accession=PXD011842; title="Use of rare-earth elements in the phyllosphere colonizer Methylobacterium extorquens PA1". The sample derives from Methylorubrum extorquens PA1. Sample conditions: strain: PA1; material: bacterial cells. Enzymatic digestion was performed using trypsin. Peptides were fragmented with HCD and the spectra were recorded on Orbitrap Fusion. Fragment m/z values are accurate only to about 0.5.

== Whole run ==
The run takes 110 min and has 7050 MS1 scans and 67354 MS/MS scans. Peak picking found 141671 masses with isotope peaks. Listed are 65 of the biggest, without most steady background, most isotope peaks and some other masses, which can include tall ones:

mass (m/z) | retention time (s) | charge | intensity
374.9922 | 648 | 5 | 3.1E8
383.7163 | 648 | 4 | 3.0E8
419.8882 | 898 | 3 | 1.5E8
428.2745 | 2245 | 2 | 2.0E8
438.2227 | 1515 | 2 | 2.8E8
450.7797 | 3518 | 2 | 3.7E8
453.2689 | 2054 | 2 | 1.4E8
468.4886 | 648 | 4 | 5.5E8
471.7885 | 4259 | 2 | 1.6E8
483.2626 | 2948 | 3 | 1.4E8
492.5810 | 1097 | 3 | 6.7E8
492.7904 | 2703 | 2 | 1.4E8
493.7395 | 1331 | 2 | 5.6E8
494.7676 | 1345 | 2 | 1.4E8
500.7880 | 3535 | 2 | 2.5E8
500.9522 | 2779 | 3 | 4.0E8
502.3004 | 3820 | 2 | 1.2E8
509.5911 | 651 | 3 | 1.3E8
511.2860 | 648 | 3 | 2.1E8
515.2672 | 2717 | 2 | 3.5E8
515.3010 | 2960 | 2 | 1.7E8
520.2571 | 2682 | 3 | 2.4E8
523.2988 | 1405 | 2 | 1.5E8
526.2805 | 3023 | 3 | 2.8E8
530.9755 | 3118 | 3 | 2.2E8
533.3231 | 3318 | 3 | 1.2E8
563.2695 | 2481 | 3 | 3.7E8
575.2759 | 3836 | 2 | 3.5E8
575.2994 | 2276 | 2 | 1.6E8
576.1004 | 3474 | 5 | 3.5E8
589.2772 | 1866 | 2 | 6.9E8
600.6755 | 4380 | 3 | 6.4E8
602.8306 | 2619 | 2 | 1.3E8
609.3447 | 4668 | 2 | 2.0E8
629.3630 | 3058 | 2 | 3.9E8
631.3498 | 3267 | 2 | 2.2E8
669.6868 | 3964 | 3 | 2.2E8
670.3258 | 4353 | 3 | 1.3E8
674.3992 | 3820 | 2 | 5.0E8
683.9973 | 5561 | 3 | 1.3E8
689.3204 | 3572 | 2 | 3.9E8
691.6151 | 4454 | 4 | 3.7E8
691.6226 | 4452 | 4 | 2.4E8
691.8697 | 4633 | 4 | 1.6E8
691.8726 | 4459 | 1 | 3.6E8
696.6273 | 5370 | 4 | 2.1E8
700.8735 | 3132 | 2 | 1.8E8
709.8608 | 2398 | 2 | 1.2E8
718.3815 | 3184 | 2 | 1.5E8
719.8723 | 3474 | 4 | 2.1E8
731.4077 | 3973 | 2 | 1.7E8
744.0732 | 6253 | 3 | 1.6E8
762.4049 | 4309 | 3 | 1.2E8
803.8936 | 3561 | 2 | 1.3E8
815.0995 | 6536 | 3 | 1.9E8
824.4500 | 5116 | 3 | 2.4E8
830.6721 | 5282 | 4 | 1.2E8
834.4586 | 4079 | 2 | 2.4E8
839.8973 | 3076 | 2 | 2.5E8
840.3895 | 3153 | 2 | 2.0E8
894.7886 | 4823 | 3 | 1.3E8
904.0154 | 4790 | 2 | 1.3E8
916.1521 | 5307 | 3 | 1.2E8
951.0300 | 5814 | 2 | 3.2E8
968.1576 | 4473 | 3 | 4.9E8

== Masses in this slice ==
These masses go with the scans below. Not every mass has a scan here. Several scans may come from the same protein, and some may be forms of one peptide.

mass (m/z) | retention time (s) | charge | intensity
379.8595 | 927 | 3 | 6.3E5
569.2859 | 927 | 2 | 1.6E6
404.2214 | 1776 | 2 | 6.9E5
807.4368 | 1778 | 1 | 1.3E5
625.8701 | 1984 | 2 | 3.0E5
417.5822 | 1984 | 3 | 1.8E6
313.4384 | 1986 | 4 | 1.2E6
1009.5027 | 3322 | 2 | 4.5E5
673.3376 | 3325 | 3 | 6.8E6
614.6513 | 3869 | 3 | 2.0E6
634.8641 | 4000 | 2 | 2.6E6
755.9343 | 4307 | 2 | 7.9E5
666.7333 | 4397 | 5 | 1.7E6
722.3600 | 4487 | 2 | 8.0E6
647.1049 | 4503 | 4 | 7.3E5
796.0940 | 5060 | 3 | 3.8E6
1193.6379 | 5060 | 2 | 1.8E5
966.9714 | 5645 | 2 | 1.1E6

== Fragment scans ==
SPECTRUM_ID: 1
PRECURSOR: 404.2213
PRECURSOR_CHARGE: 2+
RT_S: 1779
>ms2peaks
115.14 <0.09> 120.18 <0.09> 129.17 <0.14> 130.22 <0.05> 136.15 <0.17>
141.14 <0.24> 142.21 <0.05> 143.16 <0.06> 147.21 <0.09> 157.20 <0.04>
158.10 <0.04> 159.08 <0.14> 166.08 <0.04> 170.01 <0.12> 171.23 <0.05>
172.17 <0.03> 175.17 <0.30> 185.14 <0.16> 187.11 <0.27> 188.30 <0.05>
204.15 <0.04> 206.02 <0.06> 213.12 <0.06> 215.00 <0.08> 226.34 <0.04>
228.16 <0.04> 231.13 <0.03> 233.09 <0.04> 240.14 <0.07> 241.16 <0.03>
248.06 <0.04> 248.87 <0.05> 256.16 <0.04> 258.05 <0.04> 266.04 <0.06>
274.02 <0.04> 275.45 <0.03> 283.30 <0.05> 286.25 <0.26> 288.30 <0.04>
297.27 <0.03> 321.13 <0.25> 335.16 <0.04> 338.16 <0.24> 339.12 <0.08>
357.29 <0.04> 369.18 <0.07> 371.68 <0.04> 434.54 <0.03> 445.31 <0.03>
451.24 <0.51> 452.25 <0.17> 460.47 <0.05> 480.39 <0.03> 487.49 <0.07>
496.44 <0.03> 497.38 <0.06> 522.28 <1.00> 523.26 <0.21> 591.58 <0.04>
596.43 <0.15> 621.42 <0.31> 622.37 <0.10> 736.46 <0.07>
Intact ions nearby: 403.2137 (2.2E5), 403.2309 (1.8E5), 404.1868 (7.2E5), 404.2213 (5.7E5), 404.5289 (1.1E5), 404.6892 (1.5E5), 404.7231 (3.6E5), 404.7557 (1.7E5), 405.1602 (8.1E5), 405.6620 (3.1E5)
Assignment: ADVAIYR
Reliability: secure, 98%
Matched peaks: y1 +R (175.17), y2 +Y (338.16), y3 +I (451.24), y4 +A (522.28), y5 +V (621.42), y6 +D (736.46), b2 +AD (187.11), b3 +V (286.25), b4 +A (357.29), y1-H2O (157.20), y2-NH3 (321.13), a2 (159.08), imm(Y) (136.15), y4 iso1 (523.26), y5 iso1 (622.37)

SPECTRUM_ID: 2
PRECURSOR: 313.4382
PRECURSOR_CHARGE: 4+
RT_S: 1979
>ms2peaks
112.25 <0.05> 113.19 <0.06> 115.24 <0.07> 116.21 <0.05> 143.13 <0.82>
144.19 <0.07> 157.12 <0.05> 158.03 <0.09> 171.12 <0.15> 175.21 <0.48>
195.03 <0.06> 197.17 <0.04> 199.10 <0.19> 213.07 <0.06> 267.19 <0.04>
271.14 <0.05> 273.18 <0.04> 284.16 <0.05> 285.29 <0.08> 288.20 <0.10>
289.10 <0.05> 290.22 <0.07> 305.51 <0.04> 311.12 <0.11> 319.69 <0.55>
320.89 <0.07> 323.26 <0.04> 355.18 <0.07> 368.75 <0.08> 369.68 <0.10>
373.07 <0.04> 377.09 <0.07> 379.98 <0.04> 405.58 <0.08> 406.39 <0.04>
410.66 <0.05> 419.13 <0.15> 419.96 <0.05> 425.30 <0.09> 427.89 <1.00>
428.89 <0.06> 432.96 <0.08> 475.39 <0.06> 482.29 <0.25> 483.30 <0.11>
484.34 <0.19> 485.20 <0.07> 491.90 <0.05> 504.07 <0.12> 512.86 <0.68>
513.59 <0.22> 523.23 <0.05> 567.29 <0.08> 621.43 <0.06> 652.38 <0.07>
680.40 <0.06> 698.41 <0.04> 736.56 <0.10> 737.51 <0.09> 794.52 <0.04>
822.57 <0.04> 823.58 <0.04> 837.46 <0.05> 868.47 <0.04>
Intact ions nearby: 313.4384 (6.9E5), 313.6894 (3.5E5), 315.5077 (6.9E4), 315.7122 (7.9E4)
Assignment: LLGLTDRGHLR
Reliability: secure, 99%
Matched peaks: y1 +R (175.21), y2 +L (288.20), y3 +H (425.30), y5²⁺ +RG (319.69), y7²⁺ +TD (427.89), y8²⁺ +L (484.34), y9²⁺ +G (512.86), b3 +LLG (284.16), y1-H2O (157.12), y1-NH3 (158.03), y9-H2O²⁺ (504.07), a2 or b4²⁺ (199.10), y4 or b9²⁺ (482.29)

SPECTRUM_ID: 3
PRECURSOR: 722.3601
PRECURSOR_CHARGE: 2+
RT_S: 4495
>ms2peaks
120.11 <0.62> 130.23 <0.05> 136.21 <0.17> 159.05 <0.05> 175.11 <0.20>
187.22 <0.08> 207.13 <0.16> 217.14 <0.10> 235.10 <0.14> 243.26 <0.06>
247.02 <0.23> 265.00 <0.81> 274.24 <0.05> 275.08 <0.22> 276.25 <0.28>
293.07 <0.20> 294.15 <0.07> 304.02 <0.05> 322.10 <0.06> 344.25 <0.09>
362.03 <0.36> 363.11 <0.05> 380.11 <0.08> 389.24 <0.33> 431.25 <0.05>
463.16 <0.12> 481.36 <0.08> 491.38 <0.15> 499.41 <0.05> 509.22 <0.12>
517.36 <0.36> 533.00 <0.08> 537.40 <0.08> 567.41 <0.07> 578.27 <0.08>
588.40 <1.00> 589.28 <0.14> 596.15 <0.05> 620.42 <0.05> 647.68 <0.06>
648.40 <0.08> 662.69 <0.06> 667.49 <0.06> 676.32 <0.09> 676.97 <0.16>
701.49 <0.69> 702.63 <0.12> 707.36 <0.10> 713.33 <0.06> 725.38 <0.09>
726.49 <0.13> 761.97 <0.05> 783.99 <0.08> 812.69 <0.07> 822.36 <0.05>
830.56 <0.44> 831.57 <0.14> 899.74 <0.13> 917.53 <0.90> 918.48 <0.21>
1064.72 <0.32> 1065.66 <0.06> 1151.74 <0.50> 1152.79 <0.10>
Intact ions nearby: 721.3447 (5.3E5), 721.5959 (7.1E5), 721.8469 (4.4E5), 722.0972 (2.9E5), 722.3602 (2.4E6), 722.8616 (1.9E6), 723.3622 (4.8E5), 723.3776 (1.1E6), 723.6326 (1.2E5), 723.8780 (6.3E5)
Assignment: EYSFSEIAQLTR
Reliability: secure, 99%
Matched peaks: y1 +R (175.11), y2 +T (276.25), y3 +L (389.24), y4 +Q (517.36), y5 +A (588.40), y6 +I (701.49), y7 +E (830.56), y8 +S (917.53), y9 +F (1064.72), y9²⁺ (533.00), y10 +S (1151.74), b2 +EY (293.07), b3 +S (380.11), y10-H2O²⁺ (567.41), b2-H2O (275.08), b4-H2O (509.22), b5-H2O (596.15), b6-H2O (725.38), parent-H2O²⁺ (713.33), imm(F) (120.11), imm(Y) (136.21), y5 iso1 (589.28), y6 iso1 (702.63), y7 iso1 (831.57), y8 iso1 (918.48), y9 iso1 (1065.66), y10 iso1 (1152.79)

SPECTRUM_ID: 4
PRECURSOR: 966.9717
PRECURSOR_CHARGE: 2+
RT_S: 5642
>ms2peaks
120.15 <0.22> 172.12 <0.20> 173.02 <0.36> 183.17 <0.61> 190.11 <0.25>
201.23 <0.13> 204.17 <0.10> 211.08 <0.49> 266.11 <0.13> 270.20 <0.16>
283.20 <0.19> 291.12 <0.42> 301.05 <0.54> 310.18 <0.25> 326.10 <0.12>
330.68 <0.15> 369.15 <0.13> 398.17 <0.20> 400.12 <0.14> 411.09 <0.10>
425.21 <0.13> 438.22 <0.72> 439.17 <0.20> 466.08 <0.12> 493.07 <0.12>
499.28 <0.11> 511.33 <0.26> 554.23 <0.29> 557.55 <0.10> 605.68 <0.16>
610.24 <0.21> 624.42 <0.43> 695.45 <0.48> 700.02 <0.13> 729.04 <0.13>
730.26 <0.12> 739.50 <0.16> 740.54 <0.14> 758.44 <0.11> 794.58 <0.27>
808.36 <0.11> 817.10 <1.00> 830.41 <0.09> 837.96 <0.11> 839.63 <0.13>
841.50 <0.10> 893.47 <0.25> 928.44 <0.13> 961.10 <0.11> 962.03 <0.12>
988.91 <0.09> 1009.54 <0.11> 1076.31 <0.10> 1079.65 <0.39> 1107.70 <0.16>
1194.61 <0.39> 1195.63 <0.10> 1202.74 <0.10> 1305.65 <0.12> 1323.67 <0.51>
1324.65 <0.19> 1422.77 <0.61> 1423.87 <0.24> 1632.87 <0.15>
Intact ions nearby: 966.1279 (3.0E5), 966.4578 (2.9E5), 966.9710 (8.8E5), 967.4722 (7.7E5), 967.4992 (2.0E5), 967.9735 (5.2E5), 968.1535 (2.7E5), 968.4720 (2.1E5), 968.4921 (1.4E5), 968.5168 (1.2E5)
Assignment: DGQPIVEDGEVVAWFSGK
Reliability: secure, 99%
Matched peaks: y2 +GK (204.17), y3 +S (291.12), y4 +F (438.22), y5 +W (624.42), y6 +A (695.45), y7 +V (794.58), y8 +V (893.47), y10 +GE (1079.65), y11 +D (1194.61), y12 +E (1323.67), y13 +V (1422.77), y15 +PI (1632.87), y15²⁺ (817.10), b2 +DG (173.02), b3 +Q (301.05), b4 +P (398.17), b5 +I (511.33), b6 +V (610.24), b7 +E (739.50), y12-H2O (1305.65), b3-H2O (283.20), b5-H2O (493.07), imm(F) (120.15), y4 iso1 (439.17), y11 iso1 (1195.63), y12 iso1 (1324.65), y13 iso1 (1423.87)

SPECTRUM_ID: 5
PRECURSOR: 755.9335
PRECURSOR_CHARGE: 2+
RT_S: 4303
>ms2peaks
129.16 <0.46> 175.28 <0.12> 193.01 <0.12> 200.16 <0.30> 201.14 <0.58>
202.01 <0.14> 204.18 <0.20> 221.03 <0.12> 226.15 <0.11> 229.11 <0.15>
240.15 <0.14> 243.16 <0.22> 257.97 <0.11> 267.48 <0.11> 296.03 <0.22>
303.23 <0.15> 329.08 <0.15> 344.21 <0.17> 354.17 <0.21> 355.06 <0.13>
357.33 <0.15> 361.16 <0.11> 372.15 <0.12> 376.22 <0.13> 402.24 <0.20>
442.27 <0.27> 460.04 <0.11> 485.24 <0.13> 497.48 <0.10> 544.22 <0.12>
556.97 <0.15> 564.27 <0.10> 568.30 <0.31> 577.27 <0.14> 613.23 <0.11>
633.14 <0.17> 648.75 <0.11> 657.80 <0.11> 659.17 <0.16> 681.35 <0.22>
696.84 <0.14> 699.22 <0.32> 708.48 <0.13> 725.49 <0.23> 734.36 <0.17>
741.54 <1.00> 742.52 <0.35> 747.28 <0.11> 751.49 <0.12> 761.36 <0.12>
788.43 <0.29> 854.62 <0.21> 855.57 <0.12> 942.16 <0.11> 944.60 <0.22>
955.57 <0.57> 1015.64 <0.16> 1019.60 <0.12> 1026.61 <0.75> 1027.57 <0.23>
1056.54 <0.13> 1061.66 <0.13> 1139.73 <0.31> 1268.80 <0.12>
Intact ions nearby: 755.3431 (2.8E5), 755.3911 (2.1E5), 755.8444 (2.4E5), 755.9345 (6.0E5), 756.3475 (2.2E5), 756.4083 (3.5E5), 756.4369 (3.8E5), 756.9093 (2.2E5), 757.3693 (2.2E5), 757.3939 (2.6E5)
Assignment: [+43.0058]-AKEIATLPAIVGER
Reliability: favoured, 80%
Next best: something else - outside chance, 20%
Matched peaks: y1 +R (175.28), y3 +GE (361.16), y7 (741.54), y8 +L (854.62), y9 +T (955.57), y10 +A (1026.61), y11 +I (1139.73), y12 +E (1268.80), y13²⁺ +K (699.22), b2 +[+43.0058]-AK (243.16), b3 +E (372.15), b4 +I (485.24), y4-H2O (442.27), b2-NH3 (226.15), b3-H2O (354.17), a3 or y3-NH3 (344.21), y7 iso1 (742.52), y8 iso1 (855.57), y10 iso1 (1027.57)

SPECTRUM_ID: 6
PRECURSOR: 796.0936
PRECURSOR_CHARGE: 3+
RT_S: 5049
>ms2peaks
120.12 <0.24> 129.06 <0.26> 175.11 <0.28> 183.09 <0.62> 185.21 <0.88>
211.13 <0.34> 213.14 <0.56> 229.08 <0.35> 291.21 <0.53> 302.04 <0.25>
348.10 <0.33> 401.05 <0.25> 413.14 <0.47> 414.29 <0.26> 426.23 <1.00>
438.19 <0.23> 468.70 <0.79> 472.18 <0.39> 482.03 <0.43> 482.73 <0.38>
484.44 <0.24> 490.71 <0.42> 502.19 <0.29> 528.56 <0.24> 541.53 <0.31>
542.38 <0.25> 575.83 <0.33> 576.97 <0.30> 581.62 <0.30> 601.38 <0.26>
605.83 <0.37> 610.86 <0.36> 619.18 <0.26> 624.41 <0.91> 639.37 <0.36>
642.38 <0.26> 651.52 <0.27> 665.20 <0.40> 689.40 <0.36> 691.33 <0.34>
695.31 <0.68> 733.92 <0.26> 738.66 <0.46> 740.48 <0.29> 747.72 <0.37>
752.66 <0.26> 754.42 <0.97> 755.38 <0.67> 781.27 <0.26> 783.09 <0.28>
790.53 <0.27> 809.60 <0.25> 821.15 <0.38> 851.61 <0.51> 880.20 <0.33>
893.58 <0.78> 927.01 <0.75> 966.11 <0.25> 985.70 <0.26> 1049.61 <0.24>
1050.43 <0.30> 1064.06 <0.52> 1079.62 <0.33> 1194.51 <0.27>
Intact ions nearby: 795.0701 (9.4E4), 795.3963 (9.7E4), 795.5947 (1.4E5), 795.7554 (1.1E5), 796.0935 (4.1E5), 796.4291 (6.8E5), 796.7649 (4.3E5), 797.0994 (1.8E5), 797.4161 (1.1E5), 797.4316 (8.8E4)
Relative to scan 4, the neutral mass is about 453.33 Da heavier. Recurring here: scan 4's y3, y4, y5, y6, y8, y10 and y11. Shifted by that mass: that scan's b3 to 754.42 (b7 here), b4 to 851.61 (b8 here).
Assignment: LVLKDGQPIVEDGEVVAWFSGK
Reliability: secure, 99%
Matched peaks: y3 +SGK (291.21), y4 +F (438.19), y5 +W (624.41), y6 +A (695.31), y8 +VV (893.58), y10 +GE (1079.62), y11 +D (1194.51), b2 +LV (213.14), b7 (754.42), b8 +P (851.61), b14²⁺ (747.72), y1-H2O (129.06), b18-H2O²⁺ (966.11), a2 (185.21), parent-H2O³⁺ (790.53), imm(F) (120.12)

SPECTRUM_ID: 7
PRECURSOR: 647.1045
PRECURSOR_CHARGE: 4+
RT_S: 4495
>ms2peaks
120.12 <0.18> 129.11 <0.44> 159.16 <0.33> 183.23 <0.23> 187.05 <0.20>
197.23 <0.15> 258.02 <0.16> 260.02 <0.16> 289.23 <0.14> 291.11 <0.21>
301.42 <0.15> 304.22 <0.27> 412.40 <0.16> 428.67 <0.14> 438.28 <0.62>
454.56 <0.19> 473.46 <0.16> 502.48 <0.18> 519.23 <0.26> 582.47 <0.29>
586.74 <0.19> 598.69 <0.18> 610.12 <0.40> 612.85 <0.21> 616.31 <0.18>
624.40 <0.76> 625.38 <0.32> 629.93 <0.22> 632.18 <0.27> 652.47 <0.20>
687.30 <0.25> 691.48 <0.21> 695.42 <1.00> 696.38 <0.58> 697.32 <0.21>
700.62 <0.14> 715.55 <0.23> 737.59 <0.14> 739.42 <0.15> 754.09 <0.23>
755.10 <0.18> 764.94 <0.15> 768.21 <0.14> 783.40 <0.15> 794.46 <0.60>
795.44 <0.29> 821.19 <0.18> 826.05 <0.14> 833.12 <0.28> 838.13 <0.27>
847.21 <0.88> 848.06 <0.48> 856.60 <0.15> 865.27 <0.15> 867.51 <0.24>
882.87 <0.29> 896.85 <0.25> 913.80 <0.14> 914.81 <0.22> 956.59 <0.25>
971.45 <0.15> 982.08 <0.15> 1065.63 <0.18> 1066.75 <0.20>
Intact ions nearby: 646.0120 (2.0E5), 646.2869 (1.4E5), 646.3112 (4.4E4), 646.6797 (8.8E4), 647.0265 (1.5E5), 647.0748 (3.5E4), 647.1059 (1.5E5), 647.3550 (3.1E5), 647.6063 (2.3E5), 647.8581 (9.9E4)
Relative to scan 6, this peptide measures about 199.13 Da heavier. The peaks in common include scan 6's y3, y4, y5 and y6. Shifted by that mass, divided by the ion's charge: scan 6's b2 to 412.40 (b4 here), b14²⁺ to 847.21 (b16²⁺ here).
Assignment: AKLVLKDGQPIVEDGEVVAWFSGK
Reliability: secure, 99%
Matched peaks: y3 +SGK (291.11), y4 +F (438.28), y5 +W (624.40), y6 +A (695.42), y7 +V (794.46), b4 (412.40), b11²⁺ (582.47), b12²⁺ +V (632.18), b14²⁺ +ED (754.09), b16²⁺ +GE (847.21), b17²⁺ +V (896.85), y1-H2O (129.11), b2-NH3 (183.23), b16-H2O²⁺ (838.13), imm(F) (120.12), imm(W) (159.16), y5 iso1 (625.38), y6 iso1 (696.38), y7 iso1 (795.44)

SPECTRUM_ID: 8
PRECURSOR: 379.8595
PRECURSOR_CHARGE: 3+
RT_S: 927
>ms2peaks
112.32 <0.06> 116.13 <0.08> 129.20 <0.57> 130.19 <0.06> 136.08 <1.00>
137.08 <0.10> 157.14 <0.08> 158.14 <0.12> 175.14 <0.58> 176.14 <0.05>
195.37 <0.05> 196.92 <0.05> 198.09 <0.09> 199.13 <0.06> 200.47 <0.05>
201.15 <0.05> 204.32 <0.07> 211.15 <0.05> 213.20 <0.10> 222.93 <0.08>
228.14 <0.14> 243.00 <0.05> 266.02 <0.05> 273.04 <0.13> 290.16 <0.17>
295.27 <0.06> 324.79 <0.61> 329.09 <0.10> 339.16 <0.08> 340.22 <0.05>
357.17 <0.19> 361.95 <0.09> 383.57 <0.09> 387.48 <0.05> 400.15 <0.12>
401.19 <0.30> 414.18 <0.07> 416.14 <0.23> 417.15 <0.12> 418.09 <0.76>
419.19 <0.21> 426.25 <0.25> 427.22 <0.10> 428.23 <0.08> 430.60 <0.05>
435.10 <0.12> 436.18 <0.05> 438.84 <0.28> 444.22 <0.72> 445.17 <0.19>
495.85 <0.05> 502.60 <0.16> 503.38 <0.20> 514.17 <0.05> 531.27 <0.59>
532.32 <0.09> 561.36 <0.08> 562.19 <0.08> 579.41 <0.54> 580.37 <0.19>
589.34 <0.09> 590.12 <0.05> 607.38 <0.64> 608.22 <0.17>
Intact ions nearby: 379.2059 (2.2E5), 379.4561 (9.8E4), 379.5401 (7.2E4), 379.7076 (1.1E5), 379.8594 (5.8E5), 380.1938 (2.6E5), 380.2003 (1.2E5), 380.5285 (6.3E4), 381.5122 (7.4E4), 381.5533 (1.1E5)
Assignment: RAESYLQDR
Reliability: secure, 99%
Matched peaks: y1 +R (175.14), y2 +D (290.16), y3 +Q (418.09), y4 +L (531.27), b2 +RA (228.14), b3 +E (357.17), b4 +S (444.22), b5 +Y (607.38), y1-H2O (157.14), y1-NH3 (158.14), y3-H2O (400.15), y3-NH3 (401.19), b2-NH3 (211.15), b4-H2O (426.25), a1 (129.20), imm(Y) (136.08), y3 iso1 (419.19), b4-H2O iso1 (427.22), b4 iso1 (445.17), y4 iso1 (532.32), b5 iso1 (608.22)

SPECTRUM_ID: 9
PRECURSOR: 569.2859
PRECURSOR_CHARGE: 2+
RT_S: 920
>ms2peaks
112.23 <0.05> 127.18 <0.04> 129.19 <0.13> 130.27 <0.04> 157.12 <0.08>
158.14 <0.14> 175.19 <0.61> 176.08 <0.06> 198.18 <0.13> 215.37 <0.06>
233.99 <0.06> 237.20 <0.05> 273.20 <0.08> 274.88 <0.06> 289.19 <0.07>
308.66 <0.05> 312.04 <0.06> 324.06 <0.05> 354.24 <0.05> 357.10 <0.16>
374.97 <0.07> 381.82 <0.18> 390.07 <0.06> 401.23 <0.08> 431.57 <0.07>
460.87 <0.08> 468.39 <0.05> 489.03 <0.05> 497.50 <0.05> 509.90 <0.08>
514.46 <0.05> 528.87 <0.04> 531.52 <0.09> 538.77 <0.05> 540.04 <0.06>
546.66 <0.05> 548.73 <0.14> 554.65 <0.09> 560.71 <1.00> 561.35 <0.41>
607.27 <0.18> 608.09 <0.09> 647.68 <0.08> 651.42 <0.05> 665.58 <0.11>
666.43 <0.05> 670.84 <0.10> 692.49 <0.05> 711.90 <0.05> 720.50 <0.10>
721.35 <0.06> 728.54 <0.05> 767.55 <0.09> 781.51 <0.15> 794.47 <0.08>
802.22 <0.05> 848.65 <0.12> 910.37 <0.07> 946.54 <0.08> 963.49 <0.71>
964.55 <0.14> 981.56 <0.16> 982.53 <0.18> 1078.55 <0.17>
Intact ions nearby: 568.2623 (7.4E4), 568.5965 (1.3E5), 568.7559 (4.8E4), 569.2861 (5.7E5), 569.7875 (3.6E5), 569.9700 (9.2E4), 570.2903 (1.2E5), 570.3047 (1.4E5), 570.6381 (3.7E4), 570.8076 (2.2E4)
The same neutral mass as scan 8, in a different charge state and at about the same time. Shared peaks include that scan's b3, b5, y1 and y4.
Assignment: RAESYLQDR
Reliability: secure, 99%
Matched peaks: y1 +R (175.19), y4 +LQD (531.52), y6 +SY (781.51), y7 +E (910.37), y8 +A (981.56), b3 +RAE (357.10), b5 +SY (607.27), b6 +L (720.50), b7 +Q (848.65), b8 +D (963.49), y1-H2O (157.12), y1-NH3 (158.14), y2-NH3 (273.20), y3-NH3 (401.23), y4-NH3 (514.46), b8-NH3 (946.54), a1 (129.19), a6 (692.49), parent-H2O²⁺ (560.71), b5 iso1 (608.09), b6 iso1 (721.35), b8 iso1 (964.55)

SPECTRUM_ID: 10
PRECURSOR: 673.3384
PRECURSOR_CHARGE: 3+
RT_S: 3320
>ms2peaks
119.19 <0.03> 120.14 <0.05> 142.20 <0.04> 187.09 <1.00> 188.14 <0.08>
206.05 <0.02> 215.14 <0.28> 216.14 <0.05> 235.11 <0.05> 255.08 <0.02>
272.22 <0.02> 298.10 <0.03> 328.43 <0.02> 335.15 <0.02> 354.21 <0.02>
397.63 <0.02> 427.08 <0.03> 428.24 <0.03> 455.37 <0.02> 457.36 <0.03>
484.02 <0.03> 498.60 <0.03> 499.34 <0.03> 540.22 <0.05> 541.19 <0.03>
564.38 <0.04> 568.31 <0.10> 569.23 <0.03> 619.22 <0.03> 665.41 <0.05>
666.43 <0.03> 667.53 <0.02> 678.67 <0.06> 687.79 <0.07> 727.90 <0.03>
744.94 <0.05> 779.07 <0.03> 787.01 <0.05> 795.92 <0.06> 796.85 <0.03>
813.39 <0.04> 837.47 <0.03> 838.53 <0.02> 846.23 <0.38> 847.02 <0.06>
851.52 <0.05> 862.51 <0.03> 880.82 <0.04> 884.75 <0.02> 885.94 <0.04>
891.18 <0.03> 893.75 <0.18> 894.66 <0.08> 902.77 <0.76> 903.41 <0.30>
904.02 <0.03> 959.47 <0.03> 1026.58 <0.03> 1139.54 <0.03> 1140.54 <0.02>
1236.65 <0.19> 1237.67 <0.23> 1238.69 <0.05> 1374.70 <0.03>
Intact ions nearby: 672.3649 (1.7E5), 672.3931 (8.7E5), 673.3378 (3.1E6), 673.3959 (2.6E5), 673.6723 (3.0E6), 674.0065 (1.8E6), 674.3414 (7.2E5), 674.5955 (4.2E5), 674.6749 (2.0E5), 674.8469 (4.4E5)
Assignment: TILTTDHPNGGVFTEYPR
Reliability: secure, 99%
Matched peaks: y2 +PR (272.22), y4 +EY (564.38), y5 +T (665.41), y10 (1139.54), y11 +P (1236.65), y13²⁺ +DH (744.94), y15²⁺ +TT (846.23), y16²⁺ +L (902.77), b2 +TI (215.14), b3 +L (328.43), b14²⁺ (727.90), a2 (187.09), imm(F) (120.14), y5 iso1 (666.43), y10 iso1 (1140.54)

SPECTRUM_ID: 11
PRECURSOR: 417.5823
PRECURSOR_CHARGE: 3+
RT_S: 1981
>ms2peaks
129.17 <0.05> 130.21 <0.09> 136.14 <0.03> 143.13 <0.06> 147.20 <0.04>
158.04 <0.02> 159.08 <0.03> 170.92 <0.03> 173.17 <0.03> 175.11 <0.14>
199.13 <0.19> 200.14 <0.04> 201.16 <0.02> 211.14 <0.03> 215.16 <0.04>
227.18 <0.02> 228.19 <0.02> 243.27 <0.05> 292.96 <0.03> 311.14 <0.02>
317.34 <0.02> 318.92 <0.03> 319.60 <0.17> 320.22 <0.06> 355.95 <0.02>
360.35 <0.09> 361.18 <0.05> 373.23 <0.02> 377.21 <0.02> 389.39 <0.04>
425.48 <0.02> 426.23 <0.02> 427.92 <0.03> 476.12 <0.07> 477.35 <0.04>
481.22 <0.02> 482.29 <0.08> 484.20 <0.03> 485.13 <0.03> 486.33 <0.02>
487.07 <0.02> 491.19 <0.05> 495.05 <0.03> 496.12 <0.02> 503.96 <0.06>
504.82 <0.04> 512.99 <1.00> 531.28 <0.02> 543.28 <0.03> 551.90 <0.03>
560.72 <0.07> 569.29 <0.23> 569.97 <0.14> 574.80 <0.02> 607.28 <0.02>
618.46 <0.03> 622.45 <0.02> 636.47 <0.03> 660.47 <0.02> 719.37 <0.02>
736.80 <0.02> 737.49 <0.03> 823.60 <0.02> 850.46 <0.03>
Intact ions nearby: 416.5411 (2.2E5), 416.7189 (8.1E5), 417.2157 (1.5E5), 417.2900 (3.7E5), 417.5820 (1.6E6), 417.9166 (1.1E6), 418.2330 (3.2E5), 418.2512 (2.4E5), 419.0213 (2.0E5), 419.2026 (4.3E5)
The same neutral mass as scan 2, in a different charge state and at about the same time. Shared peaks include that scan's y1, y5²⁺, y7²⁺ and y9²⁺.
Assignment: LLGLTDRGHLR
Reliability: secure, 99%
Matched peaks: y1 +R (175.11), y5²⁺ (319.60), y7²⁺ +TD (427.92), y9²⁺ +GL (512.99), y10²⁺ +L (569.29), b2 +LL (227.18), a2 (199.13)

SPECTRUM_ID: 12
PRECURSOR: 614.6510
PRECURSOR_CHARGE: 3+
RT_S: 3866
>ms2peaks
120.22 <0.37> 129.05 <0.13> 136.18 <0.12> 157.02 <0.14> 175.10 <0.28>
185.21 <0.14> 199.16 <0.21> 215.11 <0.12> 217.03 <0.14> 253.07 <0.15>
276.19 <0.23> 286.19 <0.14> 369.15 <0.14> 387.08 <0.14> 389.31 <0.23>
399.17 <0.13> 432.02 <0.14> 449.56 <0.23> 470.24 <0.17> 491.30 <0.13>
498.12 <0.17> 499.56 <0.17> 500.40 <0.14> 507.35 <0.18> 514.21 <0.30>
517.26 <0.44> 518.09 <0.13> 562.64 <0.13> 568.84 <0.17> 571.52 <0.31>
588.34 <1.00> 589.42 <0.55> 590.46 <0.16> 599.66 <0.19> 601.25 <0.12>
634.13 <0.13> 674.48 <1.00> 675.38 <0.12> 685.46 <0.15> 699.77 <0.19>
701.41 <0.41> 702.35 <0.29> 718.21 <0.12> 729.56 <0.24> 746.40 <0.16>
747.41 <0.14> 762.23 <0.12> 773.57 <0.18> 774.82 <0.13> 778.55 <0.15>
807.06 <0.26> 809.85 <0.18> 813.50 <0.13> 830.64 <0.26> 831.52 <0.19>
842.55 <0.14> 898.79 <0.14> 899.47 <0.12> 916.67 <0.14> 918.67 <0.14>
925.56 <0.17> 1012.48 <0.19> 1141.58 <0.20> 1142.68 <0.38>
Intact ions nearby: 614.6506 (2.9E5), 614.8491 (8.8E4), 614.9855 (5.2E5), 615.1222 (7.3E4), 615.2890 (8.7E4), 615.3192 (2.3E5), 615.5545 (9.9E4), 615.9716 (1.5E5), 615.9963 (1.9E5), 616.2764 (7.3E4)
Against scan 3, the neutral mass is about 398.23 Da heavier. Recurring here: scan 3's y1, y2, y3, y4, y5 and y6.
Assignment: IEREYSFSEIAQLTR
Reliability: secure, 99%
Matched peaks: y1 +R (175.10), y2 +T (276.19), y3 +L (389.31), y4 +Q (517.26), y5 +A (588.34), y6 +I (701.41), b3 +IER (399.17), b7 (925.56), b8 +S (1012.48), b9 +E (1141.58), b9²⁺ (571.52), y7-NH3 (813.50), a2 (215.11), imm(F) (120.22), imm(Y) (136.18), y4 iso1 (518.09)

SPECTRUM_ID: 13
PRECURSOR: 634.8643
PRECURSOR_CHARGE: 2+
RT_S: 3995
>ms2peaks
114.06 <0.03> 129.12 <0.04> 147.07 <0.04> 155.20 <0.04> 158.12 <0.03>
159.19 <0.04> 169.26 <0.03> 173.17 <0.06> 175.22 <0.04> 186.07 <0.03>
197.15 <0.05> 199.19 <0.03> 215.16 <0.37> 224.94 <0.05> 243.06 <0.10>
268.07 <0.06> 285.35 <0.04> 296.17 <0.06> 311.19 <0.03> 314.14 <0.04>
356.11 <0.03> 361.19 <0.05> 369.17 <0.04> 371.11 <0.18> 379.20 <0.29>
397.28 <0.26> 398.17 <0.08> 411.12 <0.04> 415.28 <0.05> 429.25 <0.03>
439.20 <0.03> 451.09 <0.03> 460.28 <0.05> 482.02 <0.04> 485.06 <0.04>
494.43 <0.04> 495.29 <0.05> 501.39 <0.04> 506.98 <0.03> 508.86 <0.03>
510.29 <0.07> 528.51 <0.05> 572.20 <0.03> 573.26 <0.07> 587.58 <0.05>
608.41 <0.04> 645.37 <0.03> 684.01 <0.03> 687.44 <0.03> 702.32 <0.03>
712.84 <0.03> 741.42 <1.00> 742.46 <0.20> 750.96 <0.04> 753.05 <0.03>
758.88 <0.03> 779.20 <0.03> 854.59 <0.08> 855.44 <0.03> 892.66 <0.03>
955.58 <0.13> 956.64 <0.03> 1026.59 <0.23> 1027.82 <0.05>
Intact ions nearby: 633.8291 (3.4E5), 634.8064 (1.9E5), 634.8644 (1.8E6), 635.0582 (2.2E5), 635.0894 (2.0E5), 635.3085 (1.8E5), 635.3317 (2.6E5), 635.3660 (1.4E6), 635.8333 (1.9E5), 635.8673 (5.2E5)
Assignment: EIATLPAIVGER
Reliability: secure, 99%
Matched peaks: y1 +R (175.22), y3 +GE (361.19), y4 +V (460.28), y5 +I (573.26), y7 +PA (741.42), y7²⁺ (371.11), y8 +L (854.59), y9 +T (955.58), y10 +A (1026.59), b2 +EI (243.06), b3 +A (314.14), b4 +T (415.28), y1-NH3 (158.12), b3-H2O (296.17), b4-H2O (397.28), b5-H2O (510.29), a2 (215.16), b4-H2O iso1 (398.17), y7 iso1 (742.46), y8 iso1 (855.44), y9 iso1 (956.64)

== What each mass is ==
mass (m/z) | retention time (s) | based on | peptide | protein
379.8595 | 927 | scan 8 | RAESYLQDR | Formylmethanofuran dehydrogenase subunit A (A0ABF7PFH0)
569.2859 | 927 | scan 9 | RAESYLQDR | Formylmethanofuran dehydrogenase subunit A (A0ABF7PFH0)
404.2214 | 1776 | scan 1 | ADVAIYR | Formylmethanofuran dehydrogenase subunit A (A0ABF7PFH0)
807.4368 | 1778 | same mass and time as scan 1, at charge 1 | ADVAIYR | Formylmethanofuran dehydrogenase subunit A (A0ABF7PFH0)
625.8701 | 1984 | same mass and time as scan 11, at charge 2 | LLGLTDRGHLR | Formylmethanofuran dehydrogenase subunit A (A0ABF7PFH0)
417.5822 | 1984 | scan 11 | LLGLTDRGHLR | Formylmethanofuran dehydrogenase subunit A (A0ABF7PFH0)
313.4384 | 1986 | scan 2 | LLGLTDRGHLR | Formylmethanofuran dehydrogenase subunit A (A0ABF7PFH0)
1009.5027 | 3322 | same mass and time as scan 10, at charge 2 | TILTTDHPNGGVFTEYPR | Formylmethanofuran dehydrogenase subunit A (A0ABF7PFH0)
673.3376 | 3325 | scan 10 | TILTTDHPNGGVFTEYPR | Formylmethanofuran dehydrogenase subunit A (A0ABF7PFH0)
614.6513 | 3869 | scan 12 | IEREYSFSEIAQLTR | Formylmethanofuran dehydrogenase subunit A (A0ABF7PFH0)
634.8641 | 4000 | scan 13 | EIATLPAIVGER | Formylmethanofuran dehydrogenase subunit A (A0ABF7PFH0)
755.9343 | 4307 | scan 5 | [+43.0058]-AKEIATLPAIVGER (uncertain) | Formylmethanofuran dehydrogenase subunit A (A0ABF7PFH0), if the peptide is right
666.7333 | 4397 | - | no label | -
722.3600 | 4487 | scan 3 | EYSFSEIAQLTR | Formylmethanofuran dehydrogenase subunit A (A0ABF7PFH0)
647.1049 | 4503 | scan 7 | AKLVLKDGQPIVEDGEVVAWFSGK | Formylmethanofuran dehydrogenase subunit A (A0ABF7PFH0)
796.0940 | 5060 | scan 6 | LVLKDGQPIVEDGEVVAWFSGK | Formylmethanofuran dehydrogenase subunit A (A0ABF7PFH0)
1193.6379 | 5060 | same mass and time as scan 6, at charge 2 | LVLKDGQPIVEDGEVVAWFSGK | Formylmethanofuran dehydrogenase subunit A (A0ABF7PFH0)
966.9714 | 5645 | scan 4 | DGQPIVEDGEVVAWFSGK | Formylmethanofuran dehydrogenase subunit A (A0ABF7PFH0)

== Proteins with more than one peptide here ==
- Scans 1, 2, 3, 4, 6, 7, 8, 9, 10, 11, 12 and 13: 10 peptides of Formylmethanofuran dehydrogenase subunit A (Mext_1826, A0ABF7PFH0, Methylorubrum extorquens). These scans cover residues 372-389, 403-414, 420-434, 440-450, 455-461, 473-496 and 511-519 of its 548 residues. Scan 5 may belong here too.